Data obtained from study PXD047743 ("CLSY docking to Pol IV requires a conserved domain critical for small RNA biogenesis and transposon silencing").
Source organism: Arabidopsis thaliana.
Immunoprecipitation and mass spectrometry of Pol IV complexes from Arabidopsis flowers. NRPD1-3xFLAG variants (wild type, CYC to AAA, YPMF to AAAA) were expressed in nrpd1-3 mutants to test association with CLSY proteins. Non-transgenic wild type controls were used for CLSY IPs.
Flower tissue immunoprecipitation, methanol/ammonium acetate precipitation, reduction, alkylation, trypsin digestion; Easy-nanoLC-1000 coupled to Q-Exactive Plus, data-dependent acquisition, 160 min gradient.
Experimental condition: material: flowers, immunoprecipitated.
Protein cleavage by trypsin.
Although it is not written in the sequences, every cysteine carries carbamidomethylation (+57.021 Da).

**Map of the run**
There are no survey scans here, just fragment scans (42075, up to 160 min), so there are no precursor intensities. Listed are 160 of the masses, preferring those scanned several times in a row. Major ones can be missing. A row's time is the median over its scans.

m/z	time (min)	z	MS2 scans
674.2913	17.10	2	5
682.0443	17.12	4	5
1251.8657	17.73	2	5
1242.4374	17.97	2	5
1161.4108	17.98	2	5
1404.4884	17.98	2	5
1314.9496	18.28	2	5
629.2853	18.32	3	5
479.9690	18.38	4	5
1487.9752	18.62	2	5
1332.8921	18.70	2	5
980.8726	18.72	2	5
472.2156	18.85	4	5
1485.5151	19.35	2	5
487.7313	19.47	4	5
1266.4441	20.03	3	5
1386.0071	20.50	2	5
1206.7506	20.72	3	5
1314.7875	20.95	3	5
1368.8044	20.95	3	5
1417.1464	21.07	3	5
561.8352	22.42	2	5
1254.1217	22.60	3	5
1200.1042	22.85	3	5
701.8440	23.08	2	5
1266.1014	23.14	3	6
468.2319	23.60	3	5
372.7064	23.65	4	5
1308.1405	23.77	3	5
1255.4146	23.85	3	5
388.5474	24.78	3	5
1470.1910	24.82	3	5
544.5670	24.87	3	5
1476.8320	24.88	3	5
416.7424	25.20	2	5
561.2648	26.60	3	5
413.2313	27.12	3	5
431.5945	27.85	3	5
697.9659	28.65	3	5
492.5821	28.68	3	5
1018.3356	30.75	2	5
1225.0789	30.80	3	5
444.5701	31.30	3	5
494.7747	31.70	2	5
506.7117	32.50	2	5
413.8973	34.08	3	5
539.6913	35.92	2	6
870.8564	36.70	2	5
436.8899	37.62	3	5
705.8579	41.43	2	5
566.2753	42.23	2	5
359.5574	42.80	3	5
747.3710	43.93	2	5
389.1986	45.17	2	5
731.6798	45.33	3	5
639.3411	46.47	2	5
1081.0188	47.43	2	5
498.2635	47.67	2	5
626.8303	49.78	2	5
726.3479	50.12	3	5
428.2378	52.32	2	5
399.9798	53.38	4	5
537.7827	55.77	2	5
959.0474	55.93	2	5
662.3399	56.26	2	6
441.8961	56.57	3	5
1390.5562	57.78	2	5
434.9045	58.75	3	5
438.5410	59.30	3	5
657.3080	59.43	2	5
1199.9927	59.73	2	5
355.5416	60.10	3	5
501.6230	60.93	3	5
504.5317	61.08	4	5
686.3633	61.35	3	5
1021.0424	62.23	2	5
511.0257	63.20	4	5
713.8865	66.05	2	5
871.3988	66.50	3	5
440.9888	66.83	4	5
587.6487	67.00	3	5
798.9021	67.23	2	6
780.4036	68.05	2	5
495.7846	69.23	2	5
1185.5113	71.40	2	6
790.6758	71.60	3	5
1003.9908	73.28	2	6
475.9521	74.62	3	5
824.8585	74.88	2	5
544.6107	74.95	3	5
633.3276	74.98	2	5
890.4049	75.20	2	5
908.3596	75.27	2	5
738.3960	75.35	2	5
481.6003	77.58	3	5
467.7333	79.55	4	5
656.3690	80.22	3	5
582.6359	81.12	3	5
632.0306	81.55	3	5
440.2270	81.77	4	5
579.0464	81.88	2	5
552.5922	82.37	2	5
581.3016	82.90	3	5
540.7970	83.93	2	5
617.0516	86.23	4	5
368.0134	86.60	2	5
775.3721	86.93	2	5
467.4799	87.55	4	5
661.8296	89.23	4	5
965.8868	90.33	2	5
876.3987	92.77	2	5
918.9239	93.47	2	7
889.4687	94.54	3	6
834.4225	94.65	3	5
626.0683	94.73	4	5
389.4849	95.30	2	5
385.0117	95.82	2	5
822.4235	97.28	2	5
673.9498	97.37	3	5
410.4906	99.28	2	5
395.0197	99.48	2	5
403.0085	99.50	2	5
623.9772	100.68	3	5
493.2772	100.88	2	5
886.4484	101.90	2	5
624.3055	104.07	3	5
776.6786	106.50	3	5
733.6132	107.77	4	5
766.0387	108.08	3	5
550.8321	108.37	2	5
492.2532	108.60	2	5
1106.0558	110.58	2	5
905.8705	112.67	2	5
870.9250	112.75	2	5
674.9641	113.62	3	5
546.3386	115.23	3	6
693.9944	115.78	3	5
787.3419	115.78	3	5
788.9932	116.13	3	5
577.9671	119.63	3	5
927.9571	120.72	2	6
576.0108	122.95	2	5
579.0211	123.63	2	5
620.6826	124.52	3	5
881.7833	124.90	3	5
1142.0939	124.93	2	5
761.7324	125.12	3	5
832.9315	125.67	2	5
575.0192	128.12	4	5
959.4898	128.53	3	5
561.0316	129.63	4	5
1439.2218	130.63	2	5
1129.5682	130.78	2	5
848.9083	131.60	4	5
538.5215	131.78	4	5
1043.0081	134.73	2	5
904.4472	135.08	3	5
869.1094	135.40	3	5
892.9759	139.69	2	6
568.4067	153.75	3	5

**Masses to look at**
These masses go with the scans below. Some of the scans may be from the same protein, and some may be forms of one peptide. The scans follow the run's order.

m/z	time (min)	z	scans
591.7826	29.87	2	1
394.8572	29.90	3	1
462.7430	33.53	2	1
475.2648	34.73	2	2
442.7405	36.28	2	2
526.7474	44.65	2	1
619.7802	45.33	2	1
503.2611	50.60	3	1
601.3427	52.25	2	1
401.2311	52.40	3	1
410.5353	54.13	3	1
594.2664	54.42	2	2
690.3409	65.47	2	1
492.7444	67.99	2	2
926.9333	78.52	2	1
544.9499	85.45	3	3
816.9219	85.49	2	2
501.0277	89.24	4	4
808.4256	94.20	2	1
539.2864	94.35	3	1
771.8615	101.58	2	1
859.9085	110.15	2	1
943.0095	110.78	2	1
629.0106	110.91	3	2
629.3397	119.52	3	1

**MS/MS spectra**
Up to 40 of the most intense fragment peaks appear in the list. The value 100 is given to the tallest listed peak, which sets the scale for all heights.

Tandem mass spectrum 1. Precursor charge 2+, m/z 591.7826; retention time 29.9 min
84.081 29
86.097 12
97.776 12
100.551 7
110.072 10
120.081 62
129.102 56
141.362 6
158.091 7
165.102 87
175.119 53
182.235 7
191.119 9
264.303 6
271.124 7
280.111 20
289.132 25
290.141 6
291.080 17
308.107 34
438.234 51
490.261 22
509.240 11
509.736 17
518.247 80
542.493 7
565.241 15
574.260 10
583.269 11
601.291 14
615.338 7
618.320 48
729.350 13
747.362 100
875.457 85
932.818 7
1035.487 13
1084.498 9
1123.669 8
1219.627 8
Assigned peaks: y1+ +R (175.12), y4+ +SLD (490.26), y5+ +Q (618.32), y6+ +E (747.36), y7+ +K (875.46), y7++ (438.23), y8+ +C (1035.49), y8++ (518.25), b2+ +FC (308.11), b4+ +KE (565.24), y1-NH3+ (158.09), y5-NH3+ (601.29), y6-H2O+ (729.35), y8-H2O++ (509.24), y8-NH3++ (509.74), a2+ (280.11), p-NH3++ (583.27), internal CK (289.13), immonium K-NH3 (84.08), immonium L/I (86.10), immonium F (120.08)
Top candidate: FCKEQSLDR
Certainty: 99%
From: SNF2 domain-containing protein CLASSY 1 (CLSY1, Q9M297)

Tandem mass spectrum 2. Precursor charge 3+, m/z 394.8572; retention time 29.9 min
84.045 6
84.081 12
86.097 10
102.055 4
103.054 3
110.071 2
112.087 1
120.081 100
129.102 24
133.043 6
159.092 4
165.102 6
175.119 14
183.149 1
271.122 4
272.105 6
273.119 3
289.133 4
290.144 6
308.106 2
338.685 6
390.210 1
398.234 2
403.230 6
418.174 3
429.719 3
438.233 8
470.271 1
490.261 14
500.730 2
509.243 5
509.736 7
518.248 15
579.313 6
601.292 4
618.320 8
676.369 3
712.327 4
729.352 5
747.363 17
The same neutral mass as scan 1, in a different charge state and at about the same time. Recurring here: scan 1's b2+, y1+, y4+, y5+, y6+, y7++ and y8++.
Assigned peaks: y1+ +R (175.12), y2+ +D (290.14), y3+ +L (403.23), y4+ +S (490.26), y5+ +Q (618.32), y6+ +E (747.36), y7++ +K (438.23), y8++ +C (518.25), b2+ +FC (308.11), y2-NH3+ (273.12), y5-NH3+ (601.29), y6-H2O+ (729.35), y7-NH3++ (429.72), y8-H2O++ (509.24), y8-NH3++ (509.74), internal CK (289.13), internal CKE (418.17), immonium E-H2O (84.05), immonium K-NH3 (84.08), immonium L/I (86.10), immonium E (102.06), immonium R-NH3 (112.09), immonium F (120.08), immonium C(cam) (133.04)
Top candidate: FCKEQSLDR
Certainty: 99%
From: SNF2 domain-containing protein CLASSY 1 (CLSY1, Q9M297)

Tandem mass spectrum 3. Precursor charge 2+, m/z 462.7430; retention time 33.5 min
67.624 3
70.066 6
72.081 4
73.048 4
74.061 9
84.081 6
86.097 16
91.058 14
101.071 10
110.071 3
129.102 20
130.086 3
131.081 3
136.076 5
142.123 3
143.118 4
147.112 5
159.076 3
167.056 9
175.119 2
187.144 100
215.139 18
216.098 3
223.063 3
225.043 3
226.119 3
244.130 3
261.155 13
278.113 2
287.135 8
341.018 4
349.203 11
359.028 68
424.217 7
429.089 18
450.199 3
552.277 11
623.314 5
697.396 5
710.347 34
Assigned peaks: y1+ +K (147.11), y2+ +N (261.16), y3+ +Y (424.22), y5+ +GA (552.28), y6+ +A (623.31), y7+ +S (710.35), b2+ +TL (215.14), y1-H2O+ (129.10), y1-NH3+ (130.09), y2-NH3+ (244.13), a1+ (74.06), a2+ (187.14), internal SA-CO (131.08), internal SA (159.08), internal SAG (216.10), internal YN (278.11), internal SAGA (287.14), immonium K-NH3 (84.08), immonium L/I (86.10), immonium Y (136.08)
Top candidate: TLSAGAYNK
Certainty: 99%
From: SNF2 domain-containing protein CLASSY 1 (CLSY1, Q9M297) (or a close relative)

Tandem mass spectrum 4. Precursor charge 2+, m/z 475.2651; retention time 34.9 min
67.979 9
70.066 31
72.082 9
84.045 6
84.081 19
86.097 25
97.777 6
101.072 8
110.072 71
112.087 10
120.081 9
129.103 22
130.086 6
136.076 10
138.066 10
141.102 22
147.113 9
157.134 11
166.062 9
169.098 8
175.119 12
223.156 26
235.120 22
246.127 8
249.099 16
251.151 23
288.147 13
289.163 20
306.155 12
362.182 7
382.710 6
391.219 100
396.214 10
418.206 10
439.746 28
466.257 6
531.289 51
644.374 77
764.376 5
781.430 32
Assigned peaks: y1+ +R (175.12), y2+ +N (289.16), y3+ +E (418.21), y4+ +L (531.29), y5+ +L (644.37), y6+ +H (781.43), y6++ (391.22), y7++ +P (439.75), b2+ +AP (169.10), b3+ +H (306.16), y6-NH3++ (382.71), b3-H2O+ (288.15), a2+ (141.10), p-H2O++ (466.26), internal HL-CO (223.16), internal PH (235.12), internal HL (251.15), immonium P (70.07), immonium E-H2O (84.05), immonium L/I (86.10), immonium H (110.07), immonium R-NH3 (112.09)
Top candidate: APHLLENR
Certainty: 99%
From: SNF2 domain-containing protein CLASSY 1 (CLSY1, Q9M297) (or a close relative)

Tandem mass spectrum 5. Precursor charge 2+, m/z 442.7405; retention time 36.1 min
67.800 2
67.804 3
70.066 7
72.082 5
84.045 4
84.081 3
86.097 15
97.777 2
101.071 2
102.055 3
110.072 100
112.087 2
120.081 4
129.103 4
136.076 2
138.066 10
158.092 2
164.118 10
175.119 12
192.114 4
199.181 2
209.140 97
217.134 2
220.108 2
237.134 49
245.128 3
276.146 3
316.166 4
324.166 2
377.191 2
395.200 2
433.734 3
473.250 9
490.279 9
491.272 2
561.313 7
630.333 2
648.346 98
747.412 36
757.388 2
Assigned peaks: y1+ +R (175.12), y4+ +PFA (490.28), y5+ +A (561.31), y6+ +S (648.35), y7+ +V (747.41), b2+ +HV (237.13), b3+ +S (324.17), b4+ +A (395.20), y1-NH3+ (158.09), y4-NH3+ (473.25), y6-H2O+ (630.33), y6-NH3++ (316.17), b4-H2O+ (377.19), a2+ (209.14), p-H2O++ (433.73), internal PF-CO (217.13), internal PF (245.13), immonium P (70.07), immonium V (72.08), immonium H (110.07), immonium R-NH3 (112.09), immonium F (120.08)
Top candidate: HVSAPFAR
Certainty: 99%
From: SNF2 domain-containing protein CLASSY 1 (CLSY1, Q9M297)

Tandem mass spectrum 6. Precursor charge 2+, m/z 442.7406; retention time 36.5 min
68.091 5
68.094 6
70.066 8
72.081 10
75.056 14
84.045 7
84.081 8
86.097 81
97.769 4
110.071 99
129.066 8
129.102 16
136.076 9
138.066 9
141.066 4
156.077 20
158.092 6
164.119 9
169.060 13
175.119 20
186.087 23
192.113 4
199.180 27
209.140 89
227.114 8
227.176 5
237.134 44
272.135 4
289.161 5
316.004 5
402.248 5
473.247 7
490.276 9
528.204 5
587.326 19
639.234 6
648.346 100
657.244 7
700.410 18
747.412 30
The same precursor as scan 5 and at about the same time. Recurring here: scan 5's b2+, y1+, y4+, y6+ and y7+.
Assigned peaks: y1+ +R (175.12), y4+ +PFA (490.28), y6+ +SA (648.35), y7+ +V (747.41), b2+ +HV (237.13), y1-NH3+ (158.09), y4-NH3+ (473.25), a2+ (209.14), immonium P (70.07), immonium V (72.08), immonium H (110.07)
Top candidate: HVSAPFAR
Certainty: 95%
From: SNF2 domain-containing protein CLASSY 1 (CLSY1, Q9M297)

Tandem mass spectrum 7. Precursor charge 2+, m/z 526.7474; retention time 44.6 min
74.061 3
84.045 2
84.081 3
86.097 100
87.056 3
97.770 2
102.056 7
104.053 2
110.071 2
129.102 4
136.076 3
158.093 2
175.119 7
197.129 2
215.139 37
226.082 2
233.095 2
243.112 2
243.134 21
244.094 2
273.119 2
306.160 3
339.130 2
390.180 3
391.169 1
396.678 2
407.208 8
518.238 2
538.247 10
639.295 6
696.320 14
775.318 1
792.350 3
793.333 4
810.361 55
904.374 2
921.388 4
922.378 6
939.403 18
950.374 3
Assigned peaks: y1+ +R (175.12), y2+ +M (306.16), y3+ +T (407.21), y4+ +M (538.25), y5+ +T (639.30), y6+ +G (696.32), y7+ +N (810.36), y8+ +E (939.40), b2+ +IE (243.13), y1-NH3+ (158.09), y3-NH3+ (390.18), y7-H2O+ (792.35), y7-NH3+ (793.33), y7-H2O++ (396.68), y8-H2O+ (921.39), y8-NH3+ (922.38), a2+ (215.14), p-NH3++ (518.24), internal EN-H2O (226.08), internal TM (233.10), internal EN (244.09), internal NGT (273.12), immonium T (74.06), immonium E-H2O (84.05), immonium L/I (86.10), immonium N (87.06), immonium E (102.06), immonium M (104.05)
Top candidate: IENGTMTMR
Certainty: 99%
From: SNF2 domain-containing protein CLASSY 1 (CLSY1, Q9M297)

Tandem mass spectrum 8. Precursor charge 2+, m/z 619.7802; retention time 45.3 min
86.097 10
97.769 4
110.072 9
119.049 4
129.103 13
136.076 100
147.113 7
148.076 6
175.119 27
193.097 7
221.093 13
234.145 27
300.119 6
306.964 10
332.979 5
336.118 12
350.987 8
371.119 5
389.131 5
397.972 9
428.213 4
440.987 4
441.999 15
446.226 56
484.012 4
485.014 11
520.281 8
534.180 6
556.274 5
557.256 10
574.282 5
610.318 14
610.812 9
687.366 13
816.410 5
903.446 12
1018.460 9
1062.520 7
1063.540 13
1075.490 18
Assigned peaks: y1+ +K (147.11), y2+ +S (234.15), y4+ +PD (446.23), y5+ +Q (574.28), y6+ +I (687.37), y7+ +E (816.41), y8+ +S (903.45), y9+ +D (1018.46), y10+ +G (1075.49), b2+ +YG (221.09), b3+ +D (336.12), y1-H2O+ (129.10), y4-H2O+ (428.21), y5-H2O+ (556.27), y5-NH3+ (557.26), b5-H2O+ (534.18), a2+ (193.10), internal PDS (300.12), internal GDSE (389.13), immonium L/I (86.10), immonium Y (136.08)
Top candidate: YGDSEIQPDSK
Certainty: 99%
From: SNF2 domain-containing protein CLASSY 1 (CLSY1, Q9M297)

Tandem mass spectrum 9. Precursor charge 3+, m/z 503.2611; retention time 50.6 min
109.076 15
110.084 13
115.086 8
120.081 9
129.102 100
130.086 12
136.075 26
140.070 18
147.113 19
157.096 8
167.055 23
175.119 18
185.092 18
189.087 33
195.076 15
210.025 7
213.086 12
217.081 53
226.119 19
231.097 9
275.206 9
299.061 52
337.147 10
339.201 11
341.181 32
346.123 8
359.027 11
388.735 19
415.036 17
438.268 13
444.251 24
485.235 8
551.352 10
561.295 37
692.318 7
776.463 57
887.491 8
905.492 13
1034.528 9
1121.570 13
Assigned peaks: y1+ +K (147.11), y2+ +K (275.21), y3+ +Y (438.27), y4+ +I (551.35), y6+ +PQ (776.46), y6++ (388.74), y9+ +SEE (1121.57), y9++ (561.30), b2+ +ET (231.10), y1-H2O+ (129.10), y1-NH3+ (130.09), y7-H2O+ (887.49), y7-H2O++ (444.25), b2-H2O+ (213.09), internal PQI (339.20), internal SEE (346.12), immonium Y (136.08)
Top candidate: ETGVSEEPQIYKK
Certainty: 99%
From: SNF2 domain-containing protein CLASSY 1 (CLSY1, Q9M297)

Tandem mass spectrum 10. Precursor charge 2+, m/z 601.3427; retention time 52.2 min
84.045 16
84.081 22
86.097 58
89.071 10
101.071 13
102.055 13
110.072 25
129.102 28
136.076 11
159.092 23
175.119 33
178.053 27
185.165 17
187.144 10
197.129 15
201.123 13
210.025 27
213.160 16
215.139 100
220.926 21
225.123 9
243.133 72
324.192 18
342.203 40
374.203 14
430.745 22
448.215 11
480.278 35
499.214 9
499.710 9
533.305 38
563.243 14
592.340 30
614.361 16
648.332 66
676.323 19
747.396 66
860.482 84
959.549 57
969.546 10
Assigned peaks: y1+ +R (175.12), y4+ +KTE (533.31), y5+ +D (648.33), y6+ +V (747.40), y6++ (374.20), y7+ +L (860.48), y7++ (430.75), y8+ +V (959.55), y8++ (480.28), b2+ +EI (243.13), b3+ +V (342.20), b2-H2O+ (225.12), b3-H2O+ (324.19), a1+ (102.06), a2+ (215.14), p-H2O++ (592.34), internal IV-CO (185.17), internal IV (213.16), immonium E-H2O (84.05), immonium K-NH3 (84.08), immonium L/I (86.10)
Top candidate: EIVLVDKTER
Certainty: 99%
From: SNF2 domain-containing protein CLASSY 1 (CLSY1, Q9M297)

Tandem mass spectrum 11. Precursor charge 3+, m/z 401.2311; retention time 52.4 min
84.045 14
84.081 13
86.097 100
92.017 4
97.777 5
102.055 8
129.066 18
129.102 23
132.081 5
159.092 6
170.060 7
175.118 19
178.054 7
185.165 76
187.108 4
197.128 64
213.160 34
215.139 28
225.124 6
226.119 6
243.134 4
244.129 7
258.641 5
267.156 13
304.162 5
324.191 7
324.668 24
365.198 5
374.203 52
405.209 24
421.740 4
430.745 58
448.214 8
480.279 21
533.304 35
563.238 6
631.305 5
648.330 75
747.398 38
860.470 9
The same neutral mass as scan 10, at another charge and at about the same time. The peaks in common include that scan's b2+, y1+, y4+, y5+, y6+, y6++, y7++ and y8++.
Assigned peaks: y1+ +R (175.12), y2+ +E (304.16), y3+ +T (405.21), y4+ +K (533.30), y4++ (267.16), y5+ +D (648.33), y5++ (324.67), y6+ +V (747.40), y6++ (374.20), y7++ +L (430.75), y8++ +V (480.28), b2+ +EI (243.13), y4-NH3++ (258.64), y5-NH3+ (631.31), y6-H2O++ (365.20), y7-H2O++ (421.74), b2-H2O+ (225.12), b3-H2O+ (324.19), a1+ (102.06), a2+ (215.14), internal IV-CO (185.17), internal IV (213.16), internal DK (244.13), immonium E-H2O (84.05), immonium K-NH3 (84.08), immonium L/I (86.10)
Top candidate: EIVLVDKTER
Certainty: 99%
From: SNF2 domain-containing protein CLASSY 1 (CLSY1, Q9M297)

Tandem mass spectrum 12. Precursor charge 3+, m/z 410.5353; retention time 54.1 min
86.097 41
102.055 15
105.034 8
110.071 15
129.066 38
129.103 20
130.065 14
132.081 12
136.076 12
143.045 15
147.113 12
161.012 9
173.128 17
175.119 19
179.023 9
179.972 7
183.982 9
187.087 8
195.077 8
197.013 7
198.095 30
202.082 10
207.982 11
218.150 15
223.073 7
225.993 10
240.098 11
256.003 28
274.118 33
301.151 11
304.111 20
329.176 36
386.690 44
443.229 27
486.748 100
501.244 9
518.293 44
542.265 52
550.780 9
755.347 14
Assigned peaks: y1+ +R (175.12), y3+ +YY (501.24), y4++ +R (329.18), y5++ +D (386.69), y6++ +L (443.23), y7++ +S (486.75), y8++ +Q (550.78), y5-NH3+ (755.35), y8-NH3++ (542.27), b2-H2O+ (240.10), a1+ (102.06), immonium L/I (86.10), immonium Y (136.08)
Top candidate: EQSLDRYYR
Certainty: 99%
From: SNF2 domain-containing protein CLASSY 1 (CLSY1, Q9M297)

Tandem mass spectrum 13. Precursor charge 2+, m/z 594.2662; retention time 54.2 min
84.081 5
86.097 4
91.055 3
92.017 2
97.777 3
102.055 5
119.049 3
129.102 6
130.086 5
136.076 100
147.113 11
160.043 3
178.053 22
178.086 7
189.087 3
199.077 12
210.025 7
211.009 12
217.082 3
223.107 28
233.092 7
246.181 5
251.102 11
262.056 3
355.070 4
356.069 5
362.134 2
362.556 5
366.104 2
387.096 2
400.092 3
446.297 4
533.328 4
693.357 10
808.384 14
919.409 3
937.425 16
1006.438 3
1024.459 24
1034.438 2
Assigned peaks: y1+ +K (147.11), y2+ +V (246.18), y4+ +SL (446.30), y5+ +S (533.33), y6+ +C (693.36), y7+ +D (808.38), y8+ +E (937.43), y9+ +S (1024.46), b2+ +YS (251.10), y1-H2O+ (129.10), y1-NH3+ (130.09), y8-H2O+ (919.41), b2-H2O+ (233.09), b3-H2O+ (362.13), a2+ (223.11), internal SE-CO (189.09), internal SE (217.08), immonium K-NH3 (84.08), immonium L/I (86.10), immonium E (102.06), immonium Y (136.08)
Top candidate: YSEDCSSLVK
Certainty: 99%
From: SNF2 domain-containing protein CLASSY 1 (CLSY1, Q9M297)

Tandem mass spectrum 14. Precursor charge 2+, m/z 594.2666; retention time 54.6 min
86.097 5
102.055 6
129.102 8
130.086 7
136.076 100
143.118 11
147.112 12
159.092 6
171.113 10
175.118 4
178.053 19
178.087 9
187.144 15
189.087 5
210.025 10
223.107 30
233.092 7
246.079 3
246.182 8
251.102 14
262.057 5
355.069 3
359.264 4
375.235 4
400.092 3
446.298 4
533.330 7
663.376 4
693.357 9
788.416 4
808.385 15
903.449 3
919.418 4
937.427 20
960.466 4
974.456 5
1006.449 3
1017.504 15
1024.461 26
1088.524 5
The same precursor as scan 13 and at about the same time. Recurring here: scan 13's y1+, y2+, y4+, y5+, y6+, y7+, y8+ and y9+.
Assigned peaks: y1+ +K (147.11), y2+ +V (246.18), y3+ +L (359.26), y4+ +S (446.30), y5+ +S (533.33), y6+ +C (693.36), y7+ +D (808.39), y8+ +E (937.43), y9+ +S (1024.46), b2+ +YS (251.10), y1-H2O+ (129.10), y1-NH3+ (130.09), y8-H2O+ (919.42), y9-H2O+ (1006.45), b2-H2O+ (233.09), a2+ (223.11), immonium L/I (86.10), immonium E (102.06), immonium Y (136.08)
Top candidate: YSEDCSSLVK
Certainty: 99%
From: SNF2 domain-containing protein CLASSY 1 (CLSY1, Q9M297)

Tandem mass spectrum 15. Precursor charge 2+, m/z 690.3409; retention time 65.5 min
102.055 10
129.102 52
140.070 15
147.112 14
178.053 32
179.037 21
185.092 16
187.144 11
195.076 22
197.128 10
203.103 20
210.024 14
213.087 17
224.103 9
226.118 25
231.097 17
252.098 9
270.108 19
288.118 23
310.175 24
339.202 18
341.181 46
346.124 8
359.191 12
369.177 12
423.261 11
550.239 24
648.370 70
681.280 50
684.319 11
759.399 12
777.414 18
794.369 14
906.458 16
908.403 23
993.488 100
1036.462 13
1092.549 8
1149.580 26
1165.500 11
Relative to scan 9, this peptide measures about 128.09 Da lighter. Shared peaks include scan 9's b2+ and y1+. Moved by the same mass: that scan's y3+ to 310.18 (y2+ here), y4+ to 423.26 (y3+ here), y6+ to 648.37 (y5+ here), y9+ to 993.49 (y8+ here).
Assigned peaks: y1+ +K (147.11), y2+ +Y (310.18), y3+ +I (423.26), y5+ +PQ (648.37), y6+ +E (777.41), y7+ +E (906.46), y8+ +S (993.49), y9+ +V (1092.55), y10+ +G (1149.58), b2+ +ET (231.10), b3+ +G (288.12), y1-H2O+ (129.10), y6-H2O+ (759.40), b2-H2O+ (213.09), b3-H2O+ (270.11), b4-H2O+ (369.18), a1+ (102.06), a2+ (203.10), internal PQ (226.12), internal PQI (339.20), internal SEE (346.12)
Top candidate: ETGVSEEPQIYK
Certainty: 99%
From: SNF2 domain-containing protein CLASSY 1 (CLSY1, Q9M297)
Looks chimeric with: LTEQNIMSCQR, 2+, precursor 690.32. Ions: y4+ (550.24), y5+ (681.28), y6+ (794.37), y7+ (908.40), y8+ (1036.46), y9+ (1165.50)

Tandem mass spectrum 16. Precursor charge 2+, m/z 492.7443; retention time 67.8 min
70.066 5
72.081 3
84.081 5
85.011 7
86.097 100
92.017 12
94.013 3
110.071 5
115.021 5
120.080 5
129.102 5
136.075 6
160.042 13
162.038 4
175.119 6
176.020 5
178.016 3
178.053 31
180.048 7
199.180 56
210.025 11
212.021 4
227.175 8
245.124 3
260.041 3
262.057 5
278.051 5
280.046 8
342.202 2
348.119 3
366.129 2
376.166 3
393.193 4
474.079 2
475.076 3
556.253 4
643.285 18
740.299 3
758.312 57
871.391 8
Assigned peaks: y1+ +R (175.12), y3+ +MS (393.19), y4+ +Y (556.25), y5+ +S (643.29), y6+ +D (758.31), y7+ +I (871.39), b2+ +LI (227.18), b3+ +D (342.20), y2-NH3+ (245.12), y3-NH3+ (376.17), y6-H2O+ (740.30), a2+ (199.18), internal DSY-H2O (348.12), internal DSY (366.13), immonium L/I (86.10), immonium Y (136.08)
Top candidate: LIDSYMSR
Certainty: 99%
From: SNF2 domain-containing protein CLASSY 1 (CLSY1, Q9M297)

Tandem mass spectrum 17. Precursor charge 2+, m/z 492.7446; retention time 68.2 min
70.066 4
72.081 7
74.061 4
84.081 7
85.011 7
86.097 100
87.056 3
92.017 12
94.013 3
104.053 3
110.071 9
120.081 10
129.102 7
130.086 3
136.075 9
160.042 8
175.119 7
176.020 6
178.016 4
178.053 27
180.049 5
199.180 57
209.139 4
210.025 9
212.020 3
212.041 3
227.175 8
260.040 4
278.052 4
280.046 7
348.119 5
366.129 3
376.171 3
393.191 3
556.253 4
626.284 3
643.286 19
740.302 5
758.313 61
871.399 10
Same precursor as scan 16 and at about the same time. The peaks in common include scan 16's b2+, y1+, y3+, y4+, y5+, y6+ and y7+.
Assigned peaks: y1+ +R (175.12), y3+ +MS (393.19), y4+ +Y (556.25), y5+ +S (643.29), y6+ +D (758.31), y7+ +I (871.40), b2+ +LI (227.18), y6-H2O+ (740.30), a2+ (199.18), internal DSY-H2O (348.12), internal DSY (366.13), immonium L/I (86.10), immonium M (104.05), immonium Y (136.08)
Top candidate: LIDSYMSR
Certainty: 99%
From: SNF2 domain-containing protein CLASSY 1 (CLSY1, Q9M297)

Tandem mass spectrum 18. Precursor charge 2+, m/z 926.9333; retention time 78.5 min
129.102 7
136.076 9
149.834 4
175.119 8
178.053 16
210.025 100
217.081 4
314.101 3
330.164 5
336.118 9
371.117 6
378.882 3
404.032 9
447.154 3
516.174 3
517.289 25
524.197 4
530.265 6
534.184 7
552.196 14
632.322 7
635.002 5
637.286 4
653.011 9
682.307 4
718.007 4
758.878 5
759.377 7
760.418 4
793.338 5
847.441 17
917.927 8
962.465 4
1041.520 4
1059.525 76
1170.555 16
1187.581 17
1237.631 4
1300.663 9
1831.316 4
Assigned peaks: y1+ +R (175.12), y4+ +GWV (517.29), y5+ +D (632.32), y6+ +K (760.42), y7+ +S (847.44), y8+ +D (962.47), y9+ +P (1059.53), y9++ (530.27), y10+ +Q (1187.58), y11+ +I (1300.66), y13++ +SE (758.88), b3+ +YGD (336.12), b5+ +SE (552.20), b7+ +IQ (793.34), y9-H2O+ (1041.52), y10-NH3+ (1170.56), b5-H2O+ (534.18), a5+ (524.20), p-NH3++ (917.93), internal SE (217.08), immonium Y (136.08), y13++ 13C (759.38)
Top candidate: YGDSEIQPDSKDGWVR as its M+1 isotope
Certainty: 99%
From: SNF2 domain-containing protein CLASSY 1 (CLSY1, Q9M297)

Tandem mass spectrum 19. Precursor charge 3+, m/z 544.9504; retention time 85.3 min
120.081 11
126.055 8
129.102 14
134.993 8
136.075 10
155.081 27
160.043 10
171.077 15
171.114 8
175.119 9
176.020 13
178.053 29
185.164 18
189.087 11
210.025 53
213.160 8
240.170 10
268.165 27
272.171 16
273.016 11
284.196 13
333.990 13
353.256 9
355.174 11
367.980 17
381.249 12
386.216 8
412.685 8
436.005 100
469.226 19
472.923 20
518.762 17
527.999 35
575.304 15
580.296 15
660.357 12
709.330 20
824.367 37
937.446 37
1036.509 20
Assigned peaks: y1+ +R (175.12), y2+ +P (272.17), y3+ +N (386.22), y5+ +GH (580.30), y6+ +E (709.33), y6++ (355.17), y7+ +D (824.37), y7++ (412.69), y8+ +L (937.45), y8++ (469.23), y9+ +V (1036.51), y9++ (518.76), y10++ +L (575.30), y12++ +GL (660.36), y13+++ +P (472.92), a2+ (189.09), internal PGL (268.17), internal GLL (284.20), internal PGLL (381.25)
Top candidate: ESPGLLVLDEGHNPR
Certainty: 99%
From: SNF2 domain-containing protein CLASSY 1 (CLSY1, Q9M297) (or a close relative)

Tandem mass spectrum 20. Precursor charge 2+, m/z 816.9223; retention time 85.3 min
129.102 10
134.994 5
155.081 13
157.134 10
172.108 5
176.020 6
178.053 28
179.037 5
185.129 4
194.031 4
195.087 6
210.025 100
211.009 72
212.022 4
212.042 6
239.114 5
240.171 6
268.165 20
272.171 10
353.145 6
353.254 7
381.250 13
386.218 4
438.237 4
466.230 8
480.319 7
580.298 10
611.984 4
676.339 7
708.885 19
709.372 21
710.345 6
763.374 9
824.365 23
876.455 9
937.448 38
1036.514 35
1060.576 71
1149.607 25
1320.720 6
Same neutral mass as scan 19, at another charge and at about the same time. The peaks in common include scan 19's y2+, y3+, y5+, y7+, y8+ and y9+.
Assigned peaks: y2+ +PR (272.17), y3+ +N (386.22), y5+ +GH (580.30), y7+ +DE (824.37), y8+ +L (937.45), y9+ +V (1036.51), y10+ +L (1149.61), y13++ +PGL (708.89), b4-H2O+ (353.15), b5-H2O+ (466.23), internal PGL (268.17), internal PGLL (381.25), internal PGLLV (480.32)
Top candidate: ESPGLLVLDEGHNPR
Certainty: 99%
From: SNF2 domain-containing protein CLASSY 1 (CLSY1, Q9M297) (or a close relative)

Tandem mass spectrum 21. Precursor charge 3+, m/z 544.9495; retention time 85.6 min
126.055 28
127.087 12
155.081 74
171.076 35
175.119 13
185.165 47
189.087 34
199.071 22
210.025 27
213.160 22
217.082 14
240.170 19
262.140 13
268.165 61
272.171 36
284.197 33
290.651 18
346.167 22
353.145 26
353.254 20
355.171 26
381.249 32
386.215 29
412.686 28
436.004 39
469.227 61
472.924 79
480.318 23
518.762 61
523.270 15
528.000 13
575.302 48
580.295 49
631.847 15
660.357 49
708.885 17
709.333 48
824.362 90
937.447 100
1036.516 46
The same precursor as scan 19 and at about the same time. Shared peaks include scan 19's y7++, y8+, y8++, y9+, y9++, y10++, y12++ and y13+++.
Assigned peaks: y1+ +R (175.12), y2+ +P (272.17), y3+ +N (386.22), y4+ +H (523.27), y4++ (262.14), y5+ +G (580.30), y5++ (290.65), y6+ +E (709.33), y6++ (355.17), y7+ +D (824.36), y7++ (412.69), y8+ +L (937.45), y8++ (469.23), y9+ +V (1036.52), y9++ (518.76), y10++ +L (575.30), y11++ +L (631.85), y12++ +G (660.36), y13++ +P (708.89), y13+++ (472.92), b2+ +ES (217.08), y6-H2O++ (346.17), b2-H2O+ (199.07), b4-H2O+ (353.15), a2+ (189.09), internal PG-CO (127.09), internal PG (155.08), internal LV-CO (185.17), internal LV (213.16), internal PGL (268.17), internal GLL (284.20), internal PGLL (381.25), internal PGLLV (480.32)
Top candidate: ESPGLLVLDEGHNPR
Certainty: 99%
From: SNF2 domain-containing protein CLASSY 1 (CLSY1, Q9M297) (or a close relative)

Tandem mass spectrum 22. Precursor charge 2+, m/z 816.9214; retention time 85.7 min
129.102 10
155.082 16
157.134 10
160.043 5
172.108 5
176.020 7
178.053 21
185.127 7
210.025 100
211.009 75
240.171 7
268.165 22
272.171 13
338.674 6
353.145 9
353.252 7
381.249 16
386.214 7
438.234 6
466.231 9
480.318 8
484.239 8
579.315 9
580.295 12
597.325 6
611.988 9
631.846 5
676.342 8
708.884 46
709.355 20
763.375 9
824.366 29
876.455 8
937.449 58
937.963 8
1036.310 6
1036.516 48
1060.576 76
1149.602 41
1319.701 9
The same neutral mass as scan 19, in a different charge state and at about the same time. The peaks in common include scan 19's y2+, y3+, y5+, y7+, y8+ and y9+.
Assigned peaks: y2+ +PR (272.17), y3+ +N (386.21), y5+ +GH (580.30), y7+ +DE (824.37), y8+ +L (937.45), y9+ +V (1036.52), y10+ +L (1149.60), y11++ +L (631.85), y12+ +G (1319.70), y13++ +P (708.88), b5+ (484.24), b6+ +L (597.33), b4-H2O+ (353.15), b5-H2O+ (466.23), b6-H2O+ (579.32), internal PGL (268.17), internal PGLL (381.25), internal PGLLV (480.32)
Top candidate: ESPGLLVLDEGHNPR
Certainty: 99%
From: SNF2 domain-containing protein CLASSY 1 (CLSY1, Q9M297) (or a close relative)

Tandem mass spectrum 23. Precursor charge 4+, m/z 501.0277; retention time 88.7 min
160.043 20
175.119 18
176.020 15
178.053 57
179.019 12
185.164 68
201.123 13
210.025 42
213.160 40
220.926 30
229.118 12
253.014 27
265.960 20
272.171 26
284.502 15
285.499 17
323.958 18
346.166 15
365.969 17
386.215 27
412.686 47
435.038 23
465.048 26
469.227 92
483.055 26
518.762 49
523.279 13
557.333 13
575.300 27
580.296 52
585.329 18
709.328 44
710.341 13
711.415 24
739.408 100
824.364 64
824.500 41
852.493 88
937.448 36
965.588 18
Compared with scan 20, the neutral mass is about 368.25 Da heavier. Recurring here: scan 20's y2+, y3+, y5+, y7+ and y8+.
Assigned peaks: y1+ +R (175.12), y2+ +P (272.17), y3+ +N (386.22), y5+ +GH (580.30), y7+ +DE (824.36), y7++ (412.69), y8+ +L (937.45), y8++ (469.23), y9++ +V (518.76), y10++ +L (575.30), b2+ +VL (213.16), b5+ +RES (585.33), b7+ +PG (739.41), b8+ +L (852.49), y6-H2O++ (346.17), a2+ (185.16), a7+ (711.42), a8+ (824.50), internal LD-CO (201.12), internal LD (229.12)
Top candidate: VLRESPGLLVLDEGHNPR
Certainty: 99%
From: SNF2 domain-containing protein CLASSY 1 (CLSY1, Q9M297) (or a close relative)

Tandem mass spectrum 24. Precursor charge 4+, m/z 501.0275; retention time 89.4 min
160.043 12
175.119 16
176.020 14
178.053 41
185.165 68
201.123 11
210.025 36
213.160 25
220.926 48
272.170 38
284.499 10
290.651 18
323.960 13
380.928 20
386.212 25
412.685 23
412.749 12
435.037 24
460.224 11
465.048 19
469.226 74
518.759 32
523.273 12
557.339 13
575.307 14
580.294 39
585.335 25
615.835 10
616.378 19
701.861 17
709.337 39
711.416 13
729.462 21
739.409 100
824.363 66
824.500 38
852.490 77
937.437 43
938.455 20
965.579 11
Same precursor as scan 23. Shared peaks include that scan's y2+, y3+, y5+, y7+, y7++, y8++, y9++ and y10++.
Assigned peaks: y1+ +R (175.12), y2+ +P (272.17), y3+ +N (386.21), y4+ +H (523.27), y5+ +G (580.29), y5++ (290.65), y6+ +E (709.34), y7+ +D (824.36), y7++ (412.69), y8++ +L (469.23), y9++ +V (518.76), y10++ +L (575.31), b2+ +VL (213.16), b5+ +RES (585.34), b7+ +PG (739.41), b8+ +L (852.49), b9+ +L (965.58), y8-H2O++ (460.22), a2+ (185.17), a5+ (557.34), a7+ (711.42), a8+ (824.50)
Top candidate: VLRESPGLLVLDEGHNPR
Certainty: 99%
From: SNF2 domain-containing protein CLASSY 1 (CLSY1, Q9M297) (or a close relative)

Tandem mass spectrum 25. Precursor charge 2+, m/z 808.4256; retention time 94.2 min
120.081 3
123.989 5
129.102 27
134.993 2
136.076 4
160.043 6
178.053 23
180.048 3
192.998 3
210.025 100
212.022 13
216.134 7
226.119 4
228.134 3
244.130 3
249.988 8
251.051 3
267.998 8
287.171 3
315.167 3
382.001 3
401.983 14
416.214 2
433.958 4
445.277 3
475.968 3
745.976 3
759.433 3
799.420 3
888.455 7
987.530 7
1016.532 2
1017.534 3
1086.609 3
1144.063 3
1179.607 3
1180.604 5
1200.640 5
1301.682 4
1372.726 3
Assigned peaks: y4+ (445.28), y7+ +EQW (888.46), y8+ +V (987.53), y10+ +NV (1200.64), y11+ +T (1301.68), y12+ +A (1372.73), b2+ +DK (244.13), b3+ +A (315.17), b4+ +T (416.21), y1-H2O+ (129.10), b2-H2O+ (226.12), a2+ (216.13), a3+ (287.17), p-H2O++ (799.42)
Top candidate: DKATNVVEQWQGLK
Certainty: 99%
From: SNF2 domain-containing protein CLASSY 1 (CLSY1, Q9M297)

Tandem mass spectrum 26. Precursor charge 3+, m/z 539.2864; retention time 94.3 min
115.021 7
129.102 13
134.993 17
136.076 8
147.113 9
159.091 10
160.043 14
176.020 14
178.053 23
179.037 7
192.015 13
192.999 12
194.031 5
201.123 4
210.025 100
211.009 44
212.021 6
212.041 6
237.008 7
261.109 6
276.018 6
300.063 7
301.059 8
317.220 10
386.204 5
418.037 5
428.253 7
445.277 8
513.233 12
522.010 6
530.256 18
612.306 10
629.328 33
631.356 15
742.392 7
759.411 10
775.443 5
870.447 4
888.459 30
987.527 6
The same neutral mass as scan 25, at another charge and at about the same time. The peaks in common include that scan's y4+, y7+ and y8+.
Assigned peaks: y1+ +K (147.11), y3+ +GL (317.22), y4+ +Q (445.28), y5+ +W (631.36), y6+ +Q (759.41), y7+ +E (888.46), y8+ +V (987.53), b5+ (530.26), b6+ +V (629.33), y1-H2O+ (129.10), y4-NH3+ (428.25), y6-NH3+ (742.39), y7-H2O+ (870.45), b5-NH3+ (513.23), b6-NH3+ (612.31), internal ATNV (386.20), immonium W (159.09)
Top candidate: DKATNVVEQWQGLK
Certainty: 99%
From: SNF2 domain-containing protein CLASSY 1 (CLSY1, Q9M297)

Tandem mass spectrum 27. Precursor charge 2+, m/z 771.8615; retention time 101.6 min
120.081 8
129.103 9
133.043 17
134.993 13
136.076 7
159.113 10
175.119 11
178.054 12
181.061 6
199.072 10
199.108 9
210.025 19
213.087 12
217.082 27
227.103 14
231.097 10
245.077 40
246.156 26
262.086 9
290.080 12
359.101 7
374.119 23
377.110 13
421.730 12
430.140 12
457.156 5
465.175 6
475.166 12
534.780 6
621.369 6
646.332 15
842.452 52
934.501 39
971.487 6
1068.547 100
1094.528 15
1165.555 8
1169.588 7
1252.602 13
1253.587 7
Assigned peaks: y1+ +R (175.12), y2+ +A (246.16), y5+ +WVD (646.33), y7+ +PV (842.45), y7++ (421.73), y8+ +E (971.49), y9+ +P (1068.55), y9++ (534.78), y10+ +T (1169.59), b2+ +DE (245.08), b3+ +E (374.12), b4+ +T (475.17), b4-H2O+ (457.16), a2+ (217.08), internal TP (199.11), internal ET-H2O (213.09), internal PE (227.10), internal ET (231.10)
Top candidate: DEETPEPVWVDAR
Certainty: 90%
From: SNF2 domain-containing protein CLASSY 1 (CLSY1, Q9M297)
Looks chimeric with: CESACPTDFLSVR, 2+, precursor 771.34. Ions: b2+ (290.08), b3+ (377.11), y5+ (621.37), y8+ (934.50), y9+ (1094.53), y11+ (1252.60)

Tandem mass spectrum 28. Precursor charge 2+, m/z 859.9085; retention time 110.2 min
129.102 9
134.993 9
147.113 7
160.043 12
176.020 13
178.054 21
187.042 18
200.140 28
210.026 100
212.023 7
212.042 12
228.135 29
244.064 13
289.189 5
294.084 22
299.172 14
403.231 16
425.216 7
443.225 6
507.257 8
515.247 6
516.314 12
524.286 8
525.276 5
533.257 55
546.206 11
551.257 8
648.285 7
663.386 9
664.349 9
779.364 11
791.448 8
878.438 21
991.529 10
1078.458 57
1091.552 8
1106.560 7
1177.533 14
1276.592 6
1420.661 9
Assigned peaks: y1+ +K (147.11), y5+ (533.26), y6+ +D (648.29), y10+ (1078.46), y11+ +V (1177.53), y12+ +V (1276.59), b2+ +NL (228.14), b3+ +A (299.17), b5+ +GS (443.23), y1-H2O+ (129.10), y5-H2O+ (515.25), b5-H2O+ (425.22), b6-H2O+ (524.29), b9-H2O+ (791.45), a2+ (200.14), internal PAMMD (546.21)
Top candidate: NLAGSVVPAMMDPSSDK
Certainty: 99%
From: SNF2 domain-containing protein CLASSY 1 (CLSY1, Q9M297)

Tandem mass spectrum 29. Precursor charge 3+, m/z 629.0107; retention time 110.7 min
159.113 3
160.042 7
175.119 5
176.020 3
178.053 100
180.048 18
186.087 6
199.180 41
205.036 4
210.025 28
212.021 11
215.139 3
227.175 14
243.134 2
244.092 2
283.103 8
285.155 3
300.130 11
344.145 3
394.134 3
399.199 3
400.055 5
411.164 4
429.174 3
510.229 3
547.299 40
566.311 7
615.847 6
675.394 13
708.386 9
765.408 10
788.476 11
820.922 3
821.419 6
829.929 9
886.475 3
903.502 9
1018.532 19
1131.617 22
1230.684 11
Assigned peaks: y1+ +R (175.12), y4+ +PFQ (547.30), y5+ +K (675.39), y6+ +I (788.48), y7+ +D (903.50), y8+ +D (1018.53), y9+ +L (1131.62), y9++ (566.31), y10+ +V (1230.68), y10++ (615.85), y12++ +GQ (708.39), y13++ +N (765.41), y14++ +E (829.93), y15++ +L (886.48), b2+ +LL (227.18), y14-H2O++ (820.92), y14-NH3++ (821.42), a2+ (199.18), internal GQ (186.09), internal LE-CO (215.14), internal LE (243.13), internal EN (244.09), internal GQV (285.16), internal NGQ (300.13), internal LDD (344.15), internal NGQV (399.20), internal ENGQ (429.17)
Top candidate: LLENGQVLDDIKPFQR
Certainty: 99%
From: SNF2 domain-containing protein CLASSY 1 (CLSY1, Q9M297)

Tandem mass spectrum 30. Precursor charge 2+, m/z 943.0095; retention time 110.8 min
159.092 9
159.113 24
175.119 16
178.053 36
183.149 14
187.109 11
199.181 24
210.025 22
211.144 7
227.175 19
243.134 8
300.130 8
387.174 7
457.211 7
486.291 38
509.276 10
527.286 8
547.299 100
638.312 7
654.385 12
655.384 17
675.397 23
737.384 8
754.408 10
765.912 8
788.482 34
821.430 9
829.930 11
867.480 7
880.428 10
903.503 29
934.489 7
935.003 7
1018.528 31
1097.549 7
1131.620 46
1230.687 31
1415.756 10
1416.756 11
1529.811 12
Same neutral mass as scan 29, at another charge and at about the same time. Shared peaks include that scan's y4+, y5+, y6+, y7+, y8+, y9+, y10+ and y14++.
Assigned peaks: y1+ +R (175.12), y4+ +PFQ (547.30), y5+ +K (675.40), y6+ +I (788.48), y7+ +D (903.50), y8+ +D (1018.53), y9+ +L (1131.62), y10+ +V (1230.69), y12+ +GQ (1415.76), y13+ +N (1529.81), y14++ +E (829.93), b2+ +LL (227.18), b5+ +ENG (527.29), b7+ +QV (754.41), b8+ +L (867.48), b10+ +DD (1097.55), b5-H2O+ (509.28), b6-NH3+ (638.31), b7-NH3+ (737.38), a2+ (199.18), p-NH3++ (934.49), internal LE (243.13), internal NGQ (300.13), y12+ 13C (1416.76)
Top candidate: LLENGQVLDDIKPFQR
Certainty: 99%
From: SNF2 domain-containing protein CLASSY 1 (CLSY1, Q9M297)

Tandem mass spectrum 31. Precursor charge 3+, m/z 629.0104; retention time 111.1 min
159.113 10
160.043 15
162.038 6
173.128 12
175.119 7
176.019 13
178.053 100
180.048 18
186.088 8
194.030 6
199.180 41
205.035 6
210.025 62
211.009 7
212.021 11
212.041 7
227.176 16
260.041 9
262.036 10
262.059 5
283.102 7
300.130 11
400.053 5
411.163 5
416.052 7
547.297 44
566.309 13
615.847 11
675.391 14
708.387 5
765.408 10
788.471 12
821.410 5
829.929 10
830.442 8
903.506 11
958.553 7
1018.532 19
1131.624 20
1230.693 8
Same precursor as scan 29 and at about the same time. Shared peaks include that scan's y8+, y9+, y9++, y10+, y10++, y12++, y13++ and y14++.
Assigned peaks: y1+ +R (175.12), y4+ +PFQ (547.30), y5+ +K (675.39), y6+ +I (788.47), y7+ +D (903.51), y8+ +D (1018.53), y9+ +L (1131.62), y9++ (566.31), y10+ +V (1230.69), y10++ (615.85), y12++ +GQ (708.39), y13++ +N (765.41), y14++ +E (829.93), b2+ +LL (227.18), y14-NH3++ (821.41), a2+ (199.18), internal GQ (186.09), internal NGQ (300.13)
Top candidate: LLENGQVLDDIKPFQR
Certainty: 99%
From: SNF2 domain-containing protein CLASSY 1 (CLSY1, Q9M297)

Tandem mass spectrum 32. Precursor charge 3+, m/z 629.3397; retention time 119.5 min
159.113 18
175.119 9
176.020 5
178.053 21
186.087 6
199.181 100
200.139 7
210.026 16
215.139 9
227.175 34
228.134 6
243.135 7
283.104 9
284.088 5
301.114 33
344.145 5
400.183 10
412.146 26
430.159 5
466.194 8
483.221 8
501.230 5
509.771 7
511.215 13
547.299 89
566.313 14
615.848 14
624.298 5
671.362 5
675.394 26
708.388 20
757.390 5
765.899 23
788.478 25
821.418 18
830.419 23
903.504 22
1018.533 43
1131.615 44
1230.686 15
Relative to scan 29, this peptide measures about 0.99 Da heavier. Recurring here: that scan's y6+, y7+, y8+, y9+, y9++, y10+, y10++ and y12++. Moved by the same mass, divided by the ion's charge: that scan's y13++ to 765.90, y14++ to 830.42.
Assigned peaks: y1+ +R (175.12), y4+ +PFQ (547.30), y5+ +K (675.39), y6+ +I (788.48), y7+ +D (903.50), y8+ +D (1018.53), y8++ (509.77), y9+ +L (1131.62), y9++ (566.31), y10+ +V (1230.69), y10++ (615.85), y12++ +GQ (708.39), y13++ +N(+0.98) (765.90), y14++ +E (830.42), b2+ +LL (227.18), y11-NH3++ (671.36), y13-NH3++ (757.39), y14-H2O++ (821.42), a2+ (199.18), internal GQ (186.09), internal QV-CO (200.14), internal LE-CO (215.14), internal QV (228.13), internal LE (243.14), internal N(+0.98)GQ (301.11), internal LDD (344.15), internal N(+0.98)GQV (400.18), internal EN(+0.98)GQ (430.16)
Top candidate: LLEN(+0.98)GQVLDDIKPFQR
Certainty: 99%
From: SNF2 domain-containing protein CLASSY 1 (CLSY1, Q9M297)

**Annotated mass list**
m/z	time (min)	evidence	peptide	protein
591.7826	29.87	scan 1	FCKEQSLDR	CLSY1
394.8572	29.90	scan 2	FCKEQSLDR	CLSY1
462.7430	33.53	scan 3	TLSAGAYNK	CLSY1 (or a close relative)
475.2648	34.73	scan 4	APHLLENR	CLSY1 (or a close relative)
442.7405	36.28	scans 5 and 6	HVSAPFAR	CLSY1
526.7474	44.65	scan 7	IENGTMTMR	CLSY1
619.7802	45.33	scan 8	YGDSEIQPDSK	CLSY1
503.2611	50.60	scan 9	ETGVSEEPQIYKK	CLSY1
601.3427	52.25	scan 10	EIVLVDKTER	CLSY1
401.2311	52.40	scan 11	EIVLVDKTER	CLSY1
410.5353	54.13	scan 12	EQSLDRYYR	CLSY1
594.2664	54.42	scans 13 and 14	YSEDCSSLVK	CLSY1
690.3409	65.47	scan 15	ETGVSEEPQIYK	CLSY1
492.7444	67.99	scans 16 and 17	LIDSYMSR	CLSY1
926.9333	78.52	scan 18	YGDSEIQPDSKDGWVR as its M+1 isotope	CLSY1
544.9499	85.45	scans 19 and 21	ESPGLLVLDEGHNPR	CLSY1 (or a close relative)
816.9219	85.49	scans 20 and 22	ESPGLLVLDEGHNPR	CLSY1 (or a close relative)
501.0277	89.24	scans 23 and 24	VLRESPGLLVLDEGHNPR	CLSY1 (or a close relative)
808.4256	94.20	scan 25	DKATNVVEQWQGLK	CLSY1
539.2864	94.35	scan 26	DKATNVVEQWQGLK	CLSY1
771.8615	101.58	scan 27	DEETPEPVWVDAR	CLSY1
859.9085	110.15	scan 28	NLAGSVVPAMMDPSSDK	CLSY1
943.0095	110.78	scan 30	LLENGQVLDDIKPFQR	CLSY1
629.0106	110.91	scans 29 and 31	LLENGQVLDDIKPFQR	CLSY1
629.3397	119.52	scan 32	LLEN(+0.98)GQVLDDIKPFQR	CLSY1

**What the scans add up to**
- Scans 1, 2, 3, 4, 5, 6, 7, 8, 9, 10, 11, 12, 13, 14, 15, 16, 17, 18, 19, 20, 21, 22, 23, 24, 25, 26, 27, 28, 29, 30, 31 and 32: 19 peptides of SNF2 domain-containing protein CLASSY 1 (CLSY1, Q9M297). These scans cover residues 34-58, 88-100, 153-164, 167-176, 283-298, 354-363, 467-479, 481-497, 506-519, 607-614, 688-704, 838-855 and 920-927 of its 1256 residues. 4 of the peptides could also come from a close relative.